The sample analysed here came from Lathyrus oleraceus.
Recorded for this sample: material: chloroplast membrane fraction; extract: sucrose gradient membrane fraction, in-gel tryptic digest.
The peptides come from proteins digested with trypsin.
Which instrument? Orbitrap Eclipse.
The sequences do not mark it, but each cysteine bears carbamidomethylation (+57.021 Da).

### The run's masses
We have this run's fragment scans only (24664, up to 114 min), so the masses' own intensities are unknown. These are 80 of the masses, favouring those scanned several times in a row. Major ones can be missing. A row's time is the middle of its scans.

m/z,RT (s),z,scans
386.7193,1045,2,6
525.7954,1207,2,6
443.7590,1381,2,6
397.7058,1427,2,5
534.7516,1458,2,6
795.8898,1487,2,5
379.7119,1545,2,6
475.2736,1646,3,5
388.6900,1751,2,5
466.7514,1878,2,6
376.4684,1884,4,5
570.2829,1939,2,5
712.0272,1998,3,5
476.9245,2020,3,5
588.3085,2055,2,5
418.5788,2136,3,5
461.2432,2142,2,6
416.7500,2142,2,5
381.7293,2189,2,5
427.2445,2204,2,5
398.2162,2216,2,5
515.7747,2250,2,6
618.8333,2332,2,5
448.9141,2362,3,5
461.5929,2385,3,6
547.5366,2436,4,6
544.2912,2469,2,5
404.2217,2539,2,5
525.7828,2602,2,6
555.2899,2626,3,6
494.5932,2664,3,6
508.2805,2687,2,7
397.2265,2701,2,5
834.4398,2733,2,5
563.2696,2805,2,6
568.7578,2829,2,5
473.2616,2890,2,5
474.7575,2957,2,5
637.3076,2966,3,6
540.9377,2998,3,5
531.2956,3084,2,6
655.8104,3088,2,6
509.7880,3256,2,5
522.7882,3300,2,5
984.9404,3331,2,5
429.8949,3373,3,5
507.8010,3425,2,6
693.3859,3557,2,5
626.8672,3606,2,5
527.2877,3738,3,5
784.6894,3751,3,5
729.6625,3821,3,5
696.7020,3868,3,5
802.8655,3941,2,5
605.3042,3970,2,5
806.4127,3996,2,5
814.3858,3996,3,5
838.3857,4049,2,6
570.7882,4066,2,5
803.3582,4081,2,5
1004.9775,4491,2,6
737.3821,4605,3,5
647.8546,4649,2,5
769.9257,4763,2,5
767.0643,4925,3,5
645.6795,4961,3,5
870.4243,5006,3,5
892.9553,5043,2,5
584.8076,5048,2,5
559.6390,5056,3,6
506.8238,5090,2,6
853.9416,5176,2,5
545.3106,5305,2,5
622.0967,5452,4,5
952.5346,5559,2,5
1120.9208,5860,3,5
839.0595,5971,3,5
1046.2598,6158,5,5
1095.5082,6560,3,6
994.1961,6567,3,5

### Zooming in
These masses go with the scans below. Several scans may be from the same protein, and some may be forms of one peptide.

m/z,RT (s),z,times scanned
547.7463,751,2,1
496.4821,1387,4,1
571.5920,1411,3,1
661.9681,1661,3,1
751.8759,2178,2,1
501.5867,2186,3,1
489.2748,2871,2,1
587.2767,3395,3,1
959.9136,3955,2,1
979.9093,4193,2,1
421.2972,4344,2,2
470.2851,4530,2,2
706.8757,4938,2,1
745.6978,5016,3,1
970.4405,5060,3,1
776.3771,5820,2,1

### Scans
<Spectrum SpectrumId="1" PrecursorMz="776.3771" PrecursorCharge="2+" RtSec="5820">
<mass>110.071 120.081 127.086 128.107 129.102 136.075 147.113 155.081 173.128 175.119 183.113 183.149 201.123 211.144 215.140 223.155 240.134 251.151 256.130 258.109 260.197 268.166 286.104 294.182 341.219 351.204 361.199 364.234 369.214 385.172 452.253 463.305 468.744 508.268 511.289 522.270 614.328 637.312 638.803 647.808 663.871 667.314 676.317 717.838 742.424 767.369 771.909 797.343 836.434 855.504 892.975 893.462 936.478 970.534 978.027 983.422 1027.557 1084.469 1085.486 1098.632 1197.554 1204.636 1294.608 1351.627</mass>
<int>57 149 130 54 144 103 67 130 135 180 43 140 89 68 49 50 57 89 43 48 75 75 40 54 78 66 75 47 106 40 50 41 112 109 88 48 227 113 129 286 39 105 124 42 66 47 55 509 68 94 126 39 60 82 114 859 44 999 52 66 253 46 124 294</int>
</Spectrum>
Putative peptide: VTGPLTWCEFWR [confident, 99%]
Assigned peaks:
imm(F): 120.081
GP-CO internal: 127.086
GP internal: 155.081
a2: 173.128
y1: 175.119
b2-H2O: 183.113
PL-CO internal: 183.149
b2: 201.123
PL internal: 211.144
LT internal: 215.140
b3-H2O: 240.134
TGP internal: 256.130
GPL internal: 268.166
y2: 361.199
TGPL internal: 369.214
y3: 508.268
y4: 637.312
y9-H2O²⁺: 638.803
y9²⁺: 647.808
y10-H2O²⁺: 667.314
y10²⁺: 676.317
y11-H2O²⁺: 717.838
parent-H2O²⁺: 767.369
y5: 797.343
y6: 983.422
y7: 1084.469
y8: 1197.554
y9: 1294.608
y10: 1351.627

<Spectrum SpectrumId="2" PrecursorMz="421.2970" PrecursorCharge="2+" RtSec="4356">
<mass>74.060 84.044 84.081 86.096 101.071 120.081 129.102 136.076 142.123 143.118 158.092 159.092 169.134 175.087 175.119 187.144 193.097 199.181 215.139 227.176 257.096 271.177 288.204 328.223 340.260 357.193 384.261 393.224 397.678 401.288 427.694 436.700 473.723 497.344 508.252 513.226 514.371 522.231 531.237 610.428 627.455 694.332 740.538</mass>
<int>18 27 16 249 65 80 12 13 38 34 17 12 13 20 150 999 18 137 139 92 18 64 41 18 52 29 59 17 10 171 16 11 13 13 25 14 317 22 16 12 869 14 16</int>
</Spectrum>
Putative peptide: TIIILIR [confident, 99%]
Assigned peaks:
a1: 74.060
imm(L/I): 86.096
y1-NH3: 158.092
y1: 175.119
a2: 187.144
II-CO internal: 199.181
b2: 215.139
II internal: 227.176
y2-NH3: 271.177
y2: 288.204
b3: 328.223
III internal: 340.260
y3-NH3: 384.261
y3: 401.288
y4-NH3: 497.344
y4: 514.371
y5-NH3: 610.428
y5: 627.455
y6: 740.538

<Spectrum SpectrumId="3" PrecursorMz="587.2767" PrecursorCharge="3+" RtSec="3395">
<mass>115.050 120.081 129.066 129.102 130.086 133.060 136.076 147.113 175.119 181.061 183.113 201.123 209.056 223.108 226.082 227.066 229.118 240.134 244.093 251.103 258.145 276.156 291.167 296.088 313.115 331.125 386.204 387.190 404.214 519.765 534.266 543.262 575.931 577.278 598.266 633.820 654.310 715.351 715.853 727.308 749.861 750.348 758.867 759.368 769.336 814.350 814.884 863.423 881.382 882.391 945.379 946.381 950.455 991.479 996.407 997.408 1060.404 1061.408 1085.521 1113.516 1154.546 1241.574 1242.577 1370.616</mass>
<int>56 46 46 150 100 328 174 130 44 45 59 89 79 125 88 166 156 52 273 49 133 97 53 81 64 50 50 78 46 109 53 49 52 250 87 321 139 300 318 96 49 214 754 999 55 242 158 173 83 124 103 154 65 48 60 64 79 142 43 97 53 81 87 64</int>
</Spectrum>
Putative peptide: DQSYIDRLDSYQEK [confident, 99%]
Assigned peaks:
y1-H2O: 129.102
y1-NH3: 130.086
imm(Y): 136.076
y1: 147.113
ID-CO internal: 201.123
SY-CO internal: 223.108
b2-H2O: 226.082
b2-NH3: 227.066
ID internal: 229.118
b2: 244.093
SY internal: 251.103
y2-H2O: 258.145
y2: 276.156
b3-H2O: 313.115
b3: 331.125
y3-H2O: 386.204
y3-NH3: 387.190
y3: 404.214
y8²⁺: 519.765
y9²⁺: 577.278
y10²⁺: 633.820
y5: 654.310
y11²⁺: 715.351
y11²⁺ M+1: 715.853
y12-H2O²⁺: 749.861
y12-NH3²⁺: 750.348
y12²⁺: 758.867
y12²⁺ M+1: 759.368
y6: 769.336
b8: 991.479

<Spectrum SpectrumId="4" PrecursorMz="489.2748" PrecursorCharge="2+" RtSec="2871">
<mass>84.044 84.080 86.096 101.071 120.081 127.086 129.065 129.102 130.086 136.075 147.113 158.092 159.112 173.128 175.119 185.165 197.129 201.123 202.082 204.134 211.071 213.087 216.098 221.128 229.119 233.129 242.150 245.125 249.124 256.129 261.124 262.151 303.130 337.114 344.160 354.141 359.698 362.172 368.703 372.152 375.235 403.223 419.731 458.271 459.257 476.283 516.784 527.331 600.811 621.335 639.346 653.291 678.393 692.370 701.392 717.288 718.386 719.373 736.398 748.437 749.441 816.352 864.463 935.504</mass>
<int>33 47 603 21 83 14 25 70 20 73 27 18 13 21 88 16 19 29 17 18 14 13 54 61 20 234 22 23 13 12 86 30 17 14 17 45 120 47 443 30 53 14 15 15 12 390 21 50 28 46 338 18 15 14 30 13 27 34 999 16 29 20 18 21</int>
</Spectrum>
Putative peptide: AGIPYTLSR [confident, 99%]
Assigned peaks:
imm(L/I): 86.096
a2: 101.071
b2: 129.065
imm(Y): 136.075
y1-NH3: 158.092
LS-CO internal: 173.128
y1: 175.119
LS internal: 201.123
PY-CO internal: 233.129
b3: 242.150
y2-NH3: 245.125
PY internal: 261.124
y2: 262.151
PYT-H2O internal: 344.160
y6-H2O²⁺: 359.698
PYT internal: 362.172
y6²⁺: 368.703
y3: 375.235
y4-H2O: 458.271
y4-NH3: 459.257
y4: 476.283
y5-H2O: 621.335
y5: 639.346
y6-H2O: 718.386
y6-NH3: 719.373
y6: 736.398

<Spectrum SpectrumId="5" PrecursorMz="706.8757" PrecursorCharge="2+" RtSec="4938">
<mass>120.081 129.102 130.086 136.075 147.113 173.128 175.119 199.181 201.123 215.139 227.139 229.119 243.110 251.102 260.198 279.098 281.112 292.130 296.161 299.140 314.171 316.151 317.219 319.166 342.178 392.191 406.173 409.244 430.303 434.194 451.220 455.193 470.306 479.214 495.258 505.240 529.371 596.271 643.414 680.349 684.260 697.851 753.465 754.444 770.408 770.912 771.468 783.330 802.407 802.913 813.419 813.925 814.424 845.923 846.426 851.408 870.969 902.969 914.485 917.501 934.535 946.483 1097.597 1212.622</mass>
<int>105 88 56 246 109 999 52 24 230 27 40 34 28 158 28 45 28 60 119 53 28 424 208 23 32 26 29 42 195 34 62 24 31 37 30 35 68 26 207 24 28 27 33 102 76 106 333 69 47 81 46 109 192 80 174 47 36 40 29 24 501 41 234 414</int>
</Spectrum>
Putative peptide: SLDYYQNVLGLK [confident, 99%]
Assigned peaks:
y1-H2O: 129.102
y1-NH3: 130.086
imm(Y): 136.075
y1: 147.113
a2: 173.128
b2: 201.123
LD internal: 229.119
QN internal: 243.110
DY-CO internal: 251.102
y2: 260.198
DY internal: 279.098
YQ internal: 292.130
b3: 316.151
y3: 317.219
QNV internal: 342.178
YQN internal: 406.173
y4: 430.303
a4: 451.220
YYQ internal: 455.193
b4: 479.214
YQNV internal: 505.240
y5: 529.371
y6: 643.414
y7-NH3: 754.444
y7: 771.468
y8-NH3: 917.501
y8: 934.535
y9: 1097.597
y10: 1212.622

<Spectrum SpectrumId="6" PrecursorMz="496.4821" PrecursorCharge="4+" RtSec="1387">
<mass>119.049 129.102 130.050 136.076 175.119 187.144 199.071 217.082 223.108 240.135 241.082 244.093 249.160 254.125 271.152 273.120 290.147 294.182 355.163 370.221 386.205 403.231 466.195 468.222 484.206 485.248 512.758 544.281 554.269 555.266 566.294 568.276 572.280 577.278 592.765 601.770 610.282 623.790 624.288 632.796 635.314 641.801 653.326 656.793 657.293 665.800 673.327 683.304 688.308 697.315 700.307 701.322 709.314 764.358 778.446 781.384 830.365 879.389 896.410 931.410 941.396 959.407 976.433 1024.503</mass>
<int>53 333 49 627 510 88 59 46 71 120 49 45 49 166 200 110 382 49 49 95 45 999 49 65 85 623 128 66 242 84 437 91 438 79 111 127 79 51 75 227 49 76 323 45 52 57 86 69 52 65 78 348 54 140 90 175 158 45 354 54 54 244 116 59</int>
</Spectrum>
Putative peptide: NRVDSEEEKDQSYIDR [confident, 99%]
Assigned peaks:
imm(Y): 136.076
y1: 175.119
SE-H2O internal: 199.071
SE internal: 217.082
DQ internal: 244.093
b2-NH3: 254.125
b2: 271.152
y2-NH3: 273.120
y2: 290.147
b3: 370.221
y3-NH3: 386.205
y3: 403.231
b4-NH3: 468.222
b4: 485.248
y8²⁺: 512.758
a5: 544.281
b5-H2O: 554.269
y4: 566.294
y9-H2O²⁺: 568.276
b5: 572.280
y9²⁺: 577.278
b10-H2O²⁺: 592.765
b10²⁺: 601.770
y10-H2O²⁺: 632.796
y5-H2O: 635.314
y10²⁺: 641.801
y5: 653.326
b11-H2O²⁺: 656.793
b11-H2O²⁺ M+1: 657.293
b11²⁺: 665.800
a6: 673.327
y11-H2O²⁺: 697.315
b12-H2O²⁺: 700.307
b6: 701.322
b12²⁺: 709.314
y6-NH3: 764.358
y6: 781.384
b7: 830.365
y7-NH3: 879.389
y7: 896.410
a8: 931.410
b8-H2O: 941.396
b8: 959.407
y8: 1024.503

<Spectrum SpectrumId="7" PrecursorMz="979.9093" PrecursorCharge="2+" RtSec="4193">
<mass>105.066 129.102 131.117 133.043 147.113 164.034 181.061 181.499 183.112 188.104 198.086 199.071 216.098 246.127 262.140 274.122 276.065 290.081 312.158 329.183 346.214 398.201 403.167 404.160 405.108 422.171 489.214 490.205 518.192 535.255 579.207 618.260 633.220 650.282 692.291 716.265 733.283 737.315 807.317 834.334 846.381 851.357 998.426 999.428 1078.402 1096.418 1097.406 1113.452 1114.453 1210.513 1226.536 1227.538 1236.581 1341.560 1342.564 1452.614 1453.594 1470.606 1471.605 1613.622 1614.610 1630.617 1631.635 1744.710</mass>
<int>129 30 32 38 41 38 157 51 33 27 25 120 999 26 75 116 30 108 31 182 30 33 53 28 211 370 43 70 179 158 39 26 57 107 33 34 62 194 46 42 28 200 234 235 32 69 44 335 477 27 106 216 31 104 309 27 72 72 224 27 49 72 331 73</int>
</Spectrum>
Putative peptide: SQICEDIDFNSDICDK [confident, 99%]
Assigned peaks:
y1-H2O: 129.102
imm(C(cam)): 133.043
y1: 147.113
a2: 188.104
b2-H2O: 198.086
b2-NH3: 199.071
b2: 216.098
IC-CO internal: 246.127
y2: 262.140
IC internal: 274.122
CD internal: 276.065
CE internal: 290.081
b3-NH3: 312.158
b3: 329.183
ICE internal: 403.167
y3-H2O: 404.160
CED internal: 405.108
y3: 422.171
b4: 489.214
ICED internal: 518.192
y4: 535.255
b5: 618.260
y5: 650.282
b6: 733.283
y6: 737.315
y13-NH3²⁺: 807.317
y7-NH3: 834.334
y7: 851.357
y8: 998.426
y8 M+1: 999.428
y9-NH3: 1096.418
y9: 1113.452
y10: 1226.536
y11: 1341.560
y12: 1470.606
y13-NH3: 1613.622

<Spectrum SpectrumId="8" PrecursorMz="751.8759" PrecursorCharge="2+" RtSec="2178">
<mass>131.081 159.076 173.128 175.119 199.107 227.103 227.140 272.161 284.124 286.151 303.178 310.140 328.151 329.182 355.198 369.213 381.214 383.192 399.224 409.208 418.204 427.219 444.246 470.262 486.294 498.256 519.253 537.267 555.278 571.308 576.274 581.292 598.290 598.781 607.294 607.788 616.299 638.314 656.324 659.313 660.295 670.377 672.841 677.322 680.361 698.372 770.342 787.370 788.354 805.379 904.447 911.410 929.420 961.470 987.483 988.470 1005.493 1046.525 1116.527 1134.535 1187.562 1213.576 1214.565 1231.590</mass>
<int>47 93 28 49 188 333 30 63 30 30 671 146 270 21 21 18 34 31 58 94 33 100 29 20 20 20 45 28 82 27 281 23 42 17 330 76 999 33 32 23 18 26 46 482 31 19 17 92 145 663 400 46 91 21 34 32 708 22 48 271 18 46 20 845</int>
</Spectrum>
Putative peptide: TGLPETVQTGTDQR [confident, 99%]
Assigned peaks:
a2: 131.081
b2: 159.076
y1: 175.119
PE-CO internal: 199.107
PE internal: 227.103
b3: 272.161
y2-NH3: 286.151
y2: 303.178
PET-H2O internal: 310.140
PET internal: 328.151
TVQ internal: 329.182
b4: 369.213
y3: 418.204
PETV internal: 427.219
a5: 470.262
b5: 498.256
y4: 519.253
PETVQ internal: 555.278
y5: 576.274
b6-H2O: 581.292
y11-H2O²⁺: 607.294
y11-NH3²⁺: 607.788
y11²⁺: 616.299
PETVQT internal: 656.324
y6-H2O: 659.313
y6-NH3: 660.295
a7: 670.377
y12²⁺: 672.841
y6: 677.322
b7-H2O: 680.361
b7: 698.372
y7-H2O: 787.370
y7-NH3: 788.354
y7: 805.379
y8: 904.447
y9-H2O: 987.483
y9-NH3: 988.470
y9: 1005.493
y10-H2O: 1116.527
y10: 1134.535
y11-H2O: 1213.576
y11-NH3: 1214.565
y11: 1231.590

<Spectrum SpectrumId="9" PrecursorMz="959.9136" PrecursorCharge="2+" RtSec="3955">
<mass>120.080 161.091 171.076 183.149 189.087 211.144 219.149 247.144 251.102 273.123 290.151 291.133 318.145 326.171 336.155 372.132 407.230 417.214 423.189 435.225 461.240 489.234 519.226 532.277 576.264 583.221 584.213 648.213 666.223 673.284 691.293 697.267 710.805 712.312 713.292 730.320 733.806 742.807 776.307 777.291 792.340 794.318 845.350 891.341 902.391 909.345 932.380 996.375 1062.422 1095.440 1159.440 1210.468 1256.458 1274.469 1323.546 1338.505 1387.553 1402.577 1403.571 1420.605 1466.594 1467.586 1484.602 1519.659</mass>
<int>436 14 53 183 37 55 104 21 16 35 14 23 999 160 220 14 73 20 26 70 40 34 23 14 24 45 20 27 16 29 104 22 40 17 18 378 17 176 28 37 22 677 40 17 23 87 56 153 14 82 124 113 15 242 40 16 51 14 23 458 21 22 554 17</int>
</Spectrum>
Putative peptide: STFVPIDYSDPNCM(+15.99)EK [confident, 99%]
Assigned peaks:
imm(F): 120.080
a2: 161.091
b2-H2O: 171.076
PI-CO internal: 183.149
b2: 189.087
PI internal: 211.144
FV-CO internal: 219.149
FV internal: 247.144
YS internal: 251.102
b3-H2O: 318.145
PID internal: 326.171
b3: 336.155
PNC internal: 372.132
a4: 407.230
b4-H2O: 417.214
y3: 423.189
b4: 435.225
PIDY internal: 489.234
y4-CH4SO: 519.226
b5: 532.277
PIDYS internal: 576.264
y4: 583.221
PNCM(+15.99)E internal: 648.213
PIDYSD internal: 691.293
y5: 697.267
y12-CH4SO²⁺: 710.805
y6-CH4SO: 730.320
y12-H2O²⁺: 733.806
y12²⁺: 742.807
y6-H2O: 776.307
y6-NH3: 777.291
y13²⁺: 792.340
y6: 794.318
y7-CH4SO: 845.350
y7-H2O: 891.341
y7: 909.345
y8-CH4SO: 932.380
y8: 996.375
y9-CH4SO: 1095.440
y9: 1159.440
y10-CH4SO: 1210.468
y10-H2O: 1256.458
y10: 1274.469
y11-CH4SO: 1323.546
y11: 1387.553
y12-CH4SO: 1420.605
y12-H2O: 1466.594
y12-NH3: 1467.586
y12: 1484.602

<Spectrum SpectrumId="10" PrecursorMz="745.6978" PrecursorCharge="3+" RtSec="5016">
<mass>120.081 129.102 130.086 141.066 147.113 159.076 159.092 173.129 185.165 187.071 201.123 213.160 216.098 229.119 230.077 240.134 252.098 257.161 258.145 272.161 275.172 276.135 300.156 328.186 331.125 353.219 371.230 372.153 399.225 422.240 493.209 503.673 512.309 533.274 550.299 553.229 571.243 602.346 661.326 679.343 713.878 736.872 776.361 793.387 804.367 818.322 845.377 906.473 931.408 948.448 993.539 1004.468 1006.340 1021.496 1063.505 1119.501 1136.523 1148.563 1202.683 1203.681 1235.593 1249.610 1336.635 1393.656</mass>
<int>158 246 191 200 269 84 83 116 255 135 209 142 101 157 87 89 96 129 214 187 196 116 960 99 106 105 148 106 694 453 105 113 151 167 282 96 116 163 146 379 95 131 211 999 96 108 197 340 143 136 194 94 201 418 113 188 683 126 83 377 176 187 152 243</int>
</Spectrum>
Putative peptide: ADIVIDNTGSLDDLNEQFQK [confident, 99%]
Assigned peaks:
imm(F): 120.081
y1-H2O: 129.102
y1-NH3: 130.086
y1: 147.113
a2: 159.076
SL-CO internal: 173.129
IV-CO internal: 185.165
b2: 187.071
SL internal: 201.123
IV internal: 213.160
NT internal: 216.098
DI internal: 229.119
DN internal: 230.077
y2-H2O: 257.161
y2-NH3: 258.145
a3: 272.161
y2: 275.172
QF internal: 276.135
b3: 300.156
DIV internal: 328.186
DNT internal: 331.125
a4: 371.230
NEQ internal: 372.153
b4: 399.225
y3: 422.240
b5: 512.309
y4-NH3: 533.274
y4: 550.299
y5-H2O: 661.326
y5: 679.343
y6-NH3: 776.361
y6: 793.387
y7: 906.473
y8-NH3: 1004.468
y8: 1021.496
y9-NH3: 1119.501
y9: 1136.523
y10: 1249.610
y11: 1336.635
y12: 1393.656

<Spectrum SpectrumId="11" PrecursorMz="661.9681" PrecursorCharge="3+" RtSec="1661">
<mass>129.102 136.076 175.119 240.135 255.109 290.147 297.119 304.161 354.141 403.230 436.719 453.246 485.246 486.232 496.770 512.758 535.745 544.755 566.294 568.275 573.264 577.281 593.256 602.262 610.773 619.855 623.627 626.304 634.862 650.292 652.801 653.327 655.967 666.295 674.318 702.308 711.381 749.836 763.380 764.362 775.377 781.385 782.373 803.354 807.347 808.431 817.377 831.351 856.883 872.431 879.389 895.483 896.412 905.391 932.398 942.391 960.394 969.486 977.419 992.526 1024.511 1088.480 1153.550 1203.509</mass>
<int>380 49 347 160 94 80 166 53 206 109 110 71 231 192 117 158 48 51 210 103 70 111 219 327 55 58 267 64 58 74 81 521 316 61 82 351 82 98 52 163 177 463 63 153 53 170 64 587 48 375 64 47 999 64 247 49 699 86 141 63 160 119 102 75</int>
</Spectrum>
Putative peptide: DRVDSEEEKDQSYIDR [confident, 99%]
Assigned peaks:
imm(Y): 136.076
y1: 175.119
b2-NH3: 255.109
y2: 290.147
y3: 403.230
b4: 486.232
y8²⁺: 512.758
b9-H2O²⁺: 535.745
b9²⁺: 544.755
y4: 566.294
y9-H2O²⁺: 568.275
b5: 573.264
y9²⁺: 577.281
b10-H2O²⁺: 593.256
b10²⁺: 602.262
y15³⁺: 623.627
y5: 653.327
parent-H2O³⁺: 655.967
b11²⁺: 666.295
b6: 702.308
y12²⁺: 749.836
y6-H2O: 763.380
y6-NH3: 764.362
y6: 781.385
a7: 803.354
y13²⁺: 807.347
b7: 831.351
y14²⁺: 856.883
y7-NH3: 879.389
y7: 896.412
b15²⁺: 905.391
a8: 932.398
b8-H2O: 942.391
b8: 960.394
y8: 1024.511
b9: 1088.480
y9: 1153.550
b10: 1203.509

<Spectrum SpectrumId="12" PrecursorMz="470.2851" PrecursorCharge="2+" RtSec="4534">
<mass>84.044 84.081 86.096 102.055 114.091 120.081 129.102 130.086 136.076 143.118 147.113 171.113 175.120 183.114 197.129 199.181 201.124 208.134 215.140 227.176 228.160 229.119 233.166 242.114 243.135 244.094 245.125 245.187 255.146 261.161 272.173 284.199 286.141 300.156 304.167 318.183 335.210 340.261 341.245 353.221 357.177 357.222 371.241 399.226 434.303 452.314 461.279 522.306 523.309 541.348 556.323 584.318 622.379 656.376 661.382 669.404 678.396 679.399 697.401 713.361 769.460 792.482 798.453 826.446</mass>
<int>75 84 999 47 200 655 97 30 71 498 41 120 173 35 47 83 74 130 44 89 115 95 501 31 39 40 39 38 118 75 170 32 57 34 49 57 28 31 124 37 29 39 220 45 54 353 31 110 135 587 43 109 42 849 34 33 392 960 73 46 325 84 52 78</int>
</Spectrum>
Putative peptide: GLLDAVVPR [confident, 99%]
Assigned peaks:
imm(L/I): 86.096
a2: 143.118
b2: 171.113
y1: 175.120
VP internal: 197.129
LL-CO internal: 199.181
LD-CO internal: 201.124
LL internal: 227.176
LD internal: 229.119
y2-NH3: 255.146
y2: 272.173
b3: 284.199
DAV internal: 286.141
LDA internal: 300.156
y3: 371.241
b4: 399.226
parent-H2O²⁺: 461.279
y5: 541.348
y6: 656.376
y7: 769.460

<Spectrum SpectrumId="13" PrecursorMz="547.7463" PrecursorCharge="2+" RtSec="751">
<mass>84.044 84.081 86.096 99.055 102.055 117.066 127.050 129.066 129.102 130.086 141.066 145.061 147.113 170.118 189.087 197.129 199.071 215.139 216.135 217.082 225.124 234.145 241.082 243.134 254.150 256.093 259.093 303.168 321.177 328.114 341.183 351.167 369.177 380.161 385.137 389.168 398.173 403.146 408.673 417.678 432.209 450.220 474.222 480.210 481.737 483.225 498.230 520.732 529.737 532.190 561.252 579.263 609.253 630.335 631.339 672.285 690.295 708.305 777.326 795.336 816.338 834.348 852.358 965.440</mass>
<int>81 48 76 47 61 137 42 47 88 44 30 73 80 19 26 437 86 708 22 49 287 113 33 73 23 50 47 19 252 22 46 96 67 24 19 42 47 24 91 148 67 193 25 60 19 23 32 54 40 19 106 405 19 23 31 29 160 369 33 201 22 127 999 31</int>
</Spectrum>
Putative peptide: ELGSEEESSK [confident, 99%]
Assigned peaks:
imm(E-H2O): 84.044
imm(K-NH3): 84.081
imm(L/I): 86.096
a1: 102.055
GS-CO internal: 117.066
GS-H2O internal: 127.050
y1-H2O: 129.102
y1-NH3: 130.086
GS internal: 145.061
y1: 147.113
SE-CO internal: 189.087
SE-H2O internal: 199.071
a2: 215.139
y2-H2O: 216.135
SE internal: 217.082
b2-H2O: 225.124
y2: 234.145
EE-H2O internal: 241.082
b2: 243.134
EE internal: 259.093
y3-H2O: 303.168
y3: 321.177
b4-H2O: 369.177
y7-H2O²⁺: 389.168
y7²⁺: 398.173
GSEE internal: 403.146
y8-H2O²⁺: 417.678
y4-H2O: 432.209
y4: 450.220
y9-H2O²⁺: 474.222
y9²⁺: 483.225
y5-H2O: 561.252
y5: 579.263
y6-H2O: 690.295
y6: 708.305
y7-H2O: 777.326
y7: 795.336
y8-H2O: 834.348
y8: 852.358
y9: 965.440

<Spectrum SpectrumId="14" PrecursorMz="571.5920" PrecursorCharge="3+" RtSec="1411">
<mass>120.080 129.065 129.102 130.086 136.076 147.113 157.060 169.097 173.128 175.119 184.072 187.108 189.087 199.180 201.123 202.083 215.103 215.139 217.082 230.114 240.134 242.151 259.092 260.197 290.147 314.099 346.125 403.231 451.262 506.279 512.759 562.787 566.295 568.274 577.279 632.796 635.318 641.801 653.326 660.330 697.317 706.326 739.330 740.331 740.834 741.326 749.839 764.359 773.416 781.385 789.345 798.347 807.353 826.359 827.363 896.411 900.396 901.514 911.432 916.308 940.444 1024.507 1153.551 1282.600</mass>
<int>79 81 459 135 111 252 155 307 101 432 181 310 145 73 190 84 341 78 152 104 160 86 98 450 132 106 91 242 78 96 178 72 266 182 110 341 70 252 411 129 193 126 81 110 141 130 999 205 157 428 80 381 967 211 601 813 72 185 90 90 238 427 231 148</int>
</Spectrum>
Relative to scan 6, this peptide measures about 270.15 Da lighter. The peaks in common include that scan's y4, y5, y6, y7, y8, y8²⁺, y9²⁺ and y10²⁺. Moved by the same mass: that scan's b4 to 215.103 (b2 here).
Putative peptide: VDSEEEKDQSYIDR [confident, 99%]
Assigned peaks:
imm(Y): 136.076
y1: 175.119
a2: 187.108
SE-CO internal: 189.087
b2: 215.103
SE internal: 217.082
EE internal: 259.092
y2: 290.147
SEE internal: 346.125
y3: 403.231
y8²⁺: 512.759
y4: 566.295
y9-H2O²⁺: 568.274
y9²⁺: 577.279
y10-H2O²⁺: 632.796
y5-H2O: 635.318
y10²⁺: 641.801
y5: 653.326
y11-H2O²⁺: 697.317
y11²⁺: 706.326
y12-H2O²⁺: 740.834
y12-NH3²⁺: 741.326
y12²⁺: 749.839
y6-NH3: 764.359
y6: 781.385
y13-H2O²⁺: 798.347
y13²⁺: 807.353
y7: 896.411
y8: 1024.507
y9: 1153.551
y10: 1282.600

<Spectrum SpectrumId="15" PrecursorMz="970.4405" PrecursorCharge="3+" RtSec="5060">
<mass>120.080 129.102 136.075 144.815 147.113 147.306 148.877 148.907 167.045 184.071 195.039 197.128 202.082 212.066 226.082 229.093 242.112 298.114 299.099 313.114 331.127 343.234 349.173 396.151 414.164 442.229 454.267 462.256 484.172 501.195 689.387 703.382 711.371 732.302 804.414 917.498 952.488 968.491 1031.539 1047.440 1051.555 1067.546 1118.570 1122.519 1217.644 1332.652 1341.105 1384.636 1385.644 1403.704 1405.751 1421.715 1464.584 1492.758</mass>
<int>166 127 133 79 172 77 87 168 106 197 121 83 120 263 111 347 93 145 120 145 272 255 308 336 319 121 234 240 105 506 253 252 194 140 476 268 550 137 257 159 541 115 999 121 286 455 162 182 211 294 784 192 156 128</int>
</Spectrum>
Putative peptide: NNSENSSYSHADSLADVSNIDNLLSDK [fairly confident, 90%]
Assigned peaks:
y1-H2O: 129.102
imm(Y): 136.075
y1: 147.113
NS-H2O internal: 184.071
NS internal: 202.082
b2-NH3: 212.066
b2: 229.093
b3-H2O: 298.114
b3-NH3: 299.099
NSE-H2O internal: 313.114
NSE internal: 331.127
y3: 349.173
y4: 462.256
y6: 689.387
y7: 804.414
y8: 917.498
y9: 1031.539
y10: 1118.570
y11: 1217.644
y12: 1332.652
y25²⁺: 1341.105
y13: 1403.704

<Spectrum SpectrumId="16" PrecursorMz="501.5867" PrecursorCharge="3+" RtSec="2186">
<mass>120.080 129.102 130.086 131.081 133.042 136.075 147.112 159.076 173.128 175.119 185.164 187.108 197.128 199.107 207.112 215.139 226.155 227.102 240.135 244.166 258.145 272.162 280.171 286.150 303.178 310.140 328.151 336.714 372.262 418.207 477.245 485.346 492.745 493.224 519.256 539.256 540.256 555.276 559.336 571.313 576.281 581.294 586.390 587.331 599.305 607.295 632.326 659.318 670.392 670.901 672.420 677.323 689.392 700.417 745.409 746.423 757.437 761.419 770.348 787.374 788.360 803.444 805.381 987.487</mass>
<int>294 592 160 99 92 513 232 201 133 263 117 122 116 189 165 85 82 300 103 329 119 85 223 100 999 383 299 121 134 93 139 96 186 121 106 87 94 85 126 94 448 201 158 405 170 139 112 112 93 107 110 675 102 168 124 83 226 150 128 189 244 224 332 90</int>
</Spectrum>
Same neutral mass as scan 8, in a different charge state and at about the same time. The peaks in common include scan 8's b3, y1, y2, y3, y4, y5, y6 and y7.
Putative peptide: TGLPETVQTGTDQR [confident, 99%]
Assigned peaks:
a2: 131.081
b2: 159.076
y1: 175.119
a3: 244.166
b3: 272.162
y2-NH3: 286.150
y2: 303.178
PET-H2O internal: 310.140
PET internal: 328.151
y3: 418.207
y4: 519.256
PETVQ internal: 555.276
a6: 571.313
y5: 576.281
b6-H2O: 581.294
b6: 599.305
y11-H2O²⁺: 607.295
y6-H2O: 659.318
y6: 677.323
y7-H2O: 787.374
y7-NH3: 788.360
y7: 805.381
y9-H2O: 987.487

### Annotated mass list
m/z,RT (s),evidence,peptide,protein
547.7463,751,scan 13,ELGSEEESSK,accD
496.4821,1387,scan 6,NRVDSEEEKDQSYIDR,accD
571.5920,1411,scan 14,VDSEEEKDQSYIDR,accD
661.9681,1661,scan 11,DRVDSEEEKDQSYIDR,accD
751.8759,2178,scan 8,TGLPETVQTGTDQR,accD
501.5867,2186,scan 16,TGLPETVQTGTDQR,accD
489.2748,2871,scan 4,AGIPYTLSR,VOC domain-containing protein (A0A9D4XAH5)
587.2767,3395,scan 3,DQSYIDRLDSYQEK,accD
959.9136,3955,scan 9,STFVPIDYSDPNCM(+15.99)EK,accD
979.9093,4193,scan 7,SQICEDIDFNSDICDK,accD
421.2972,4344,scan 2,TIIILIR,accD
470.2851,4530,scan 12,GLLDAVVPR,accD
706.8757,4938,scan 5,SLDYYQNVLGLK,VOC domain-containing protein (A0A9D4XAH5)
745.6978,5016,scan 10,ADIVIDNTGSLDDLNEQFQK,Dephospho-CoA kinase (A0A9D4XTV7)
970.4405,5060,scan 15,NNSENSSYSHADSLADVSNIDNLLSDK,accD
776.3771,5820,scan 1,VTGPLTWCEFWR,Dephospho-CoA kinase (A0A9D4XTV7)

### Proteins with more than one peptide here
- Scans 1 and 10: 2 peptides of Dephospho-CoA kinase (KIW84_031001, A0A9D4XTV7). These scans cover residues 171-190 and 195-206 of its 234 residues.
- Scans 2, 3, 6, 7, 8, 9, 11, 12, 13, 14, 15 and 16: 11 peptides of Acetyl-coenzyme A carboxylase carboxyl transferase subunit beta, chloroplastic (accD, P18823). These scans cover residues 21-47, 91-106, 110-116, 207-222, 293-302, 326-362, 385-400 and 562-570 of its 590 residues.
- Scans 4 and 5: 2 peptides of VOC domain-containing protein (KIW84_040607, A0A9D4XAH5). These scans cover residues 85-96 and 161-169 of its 192 residues.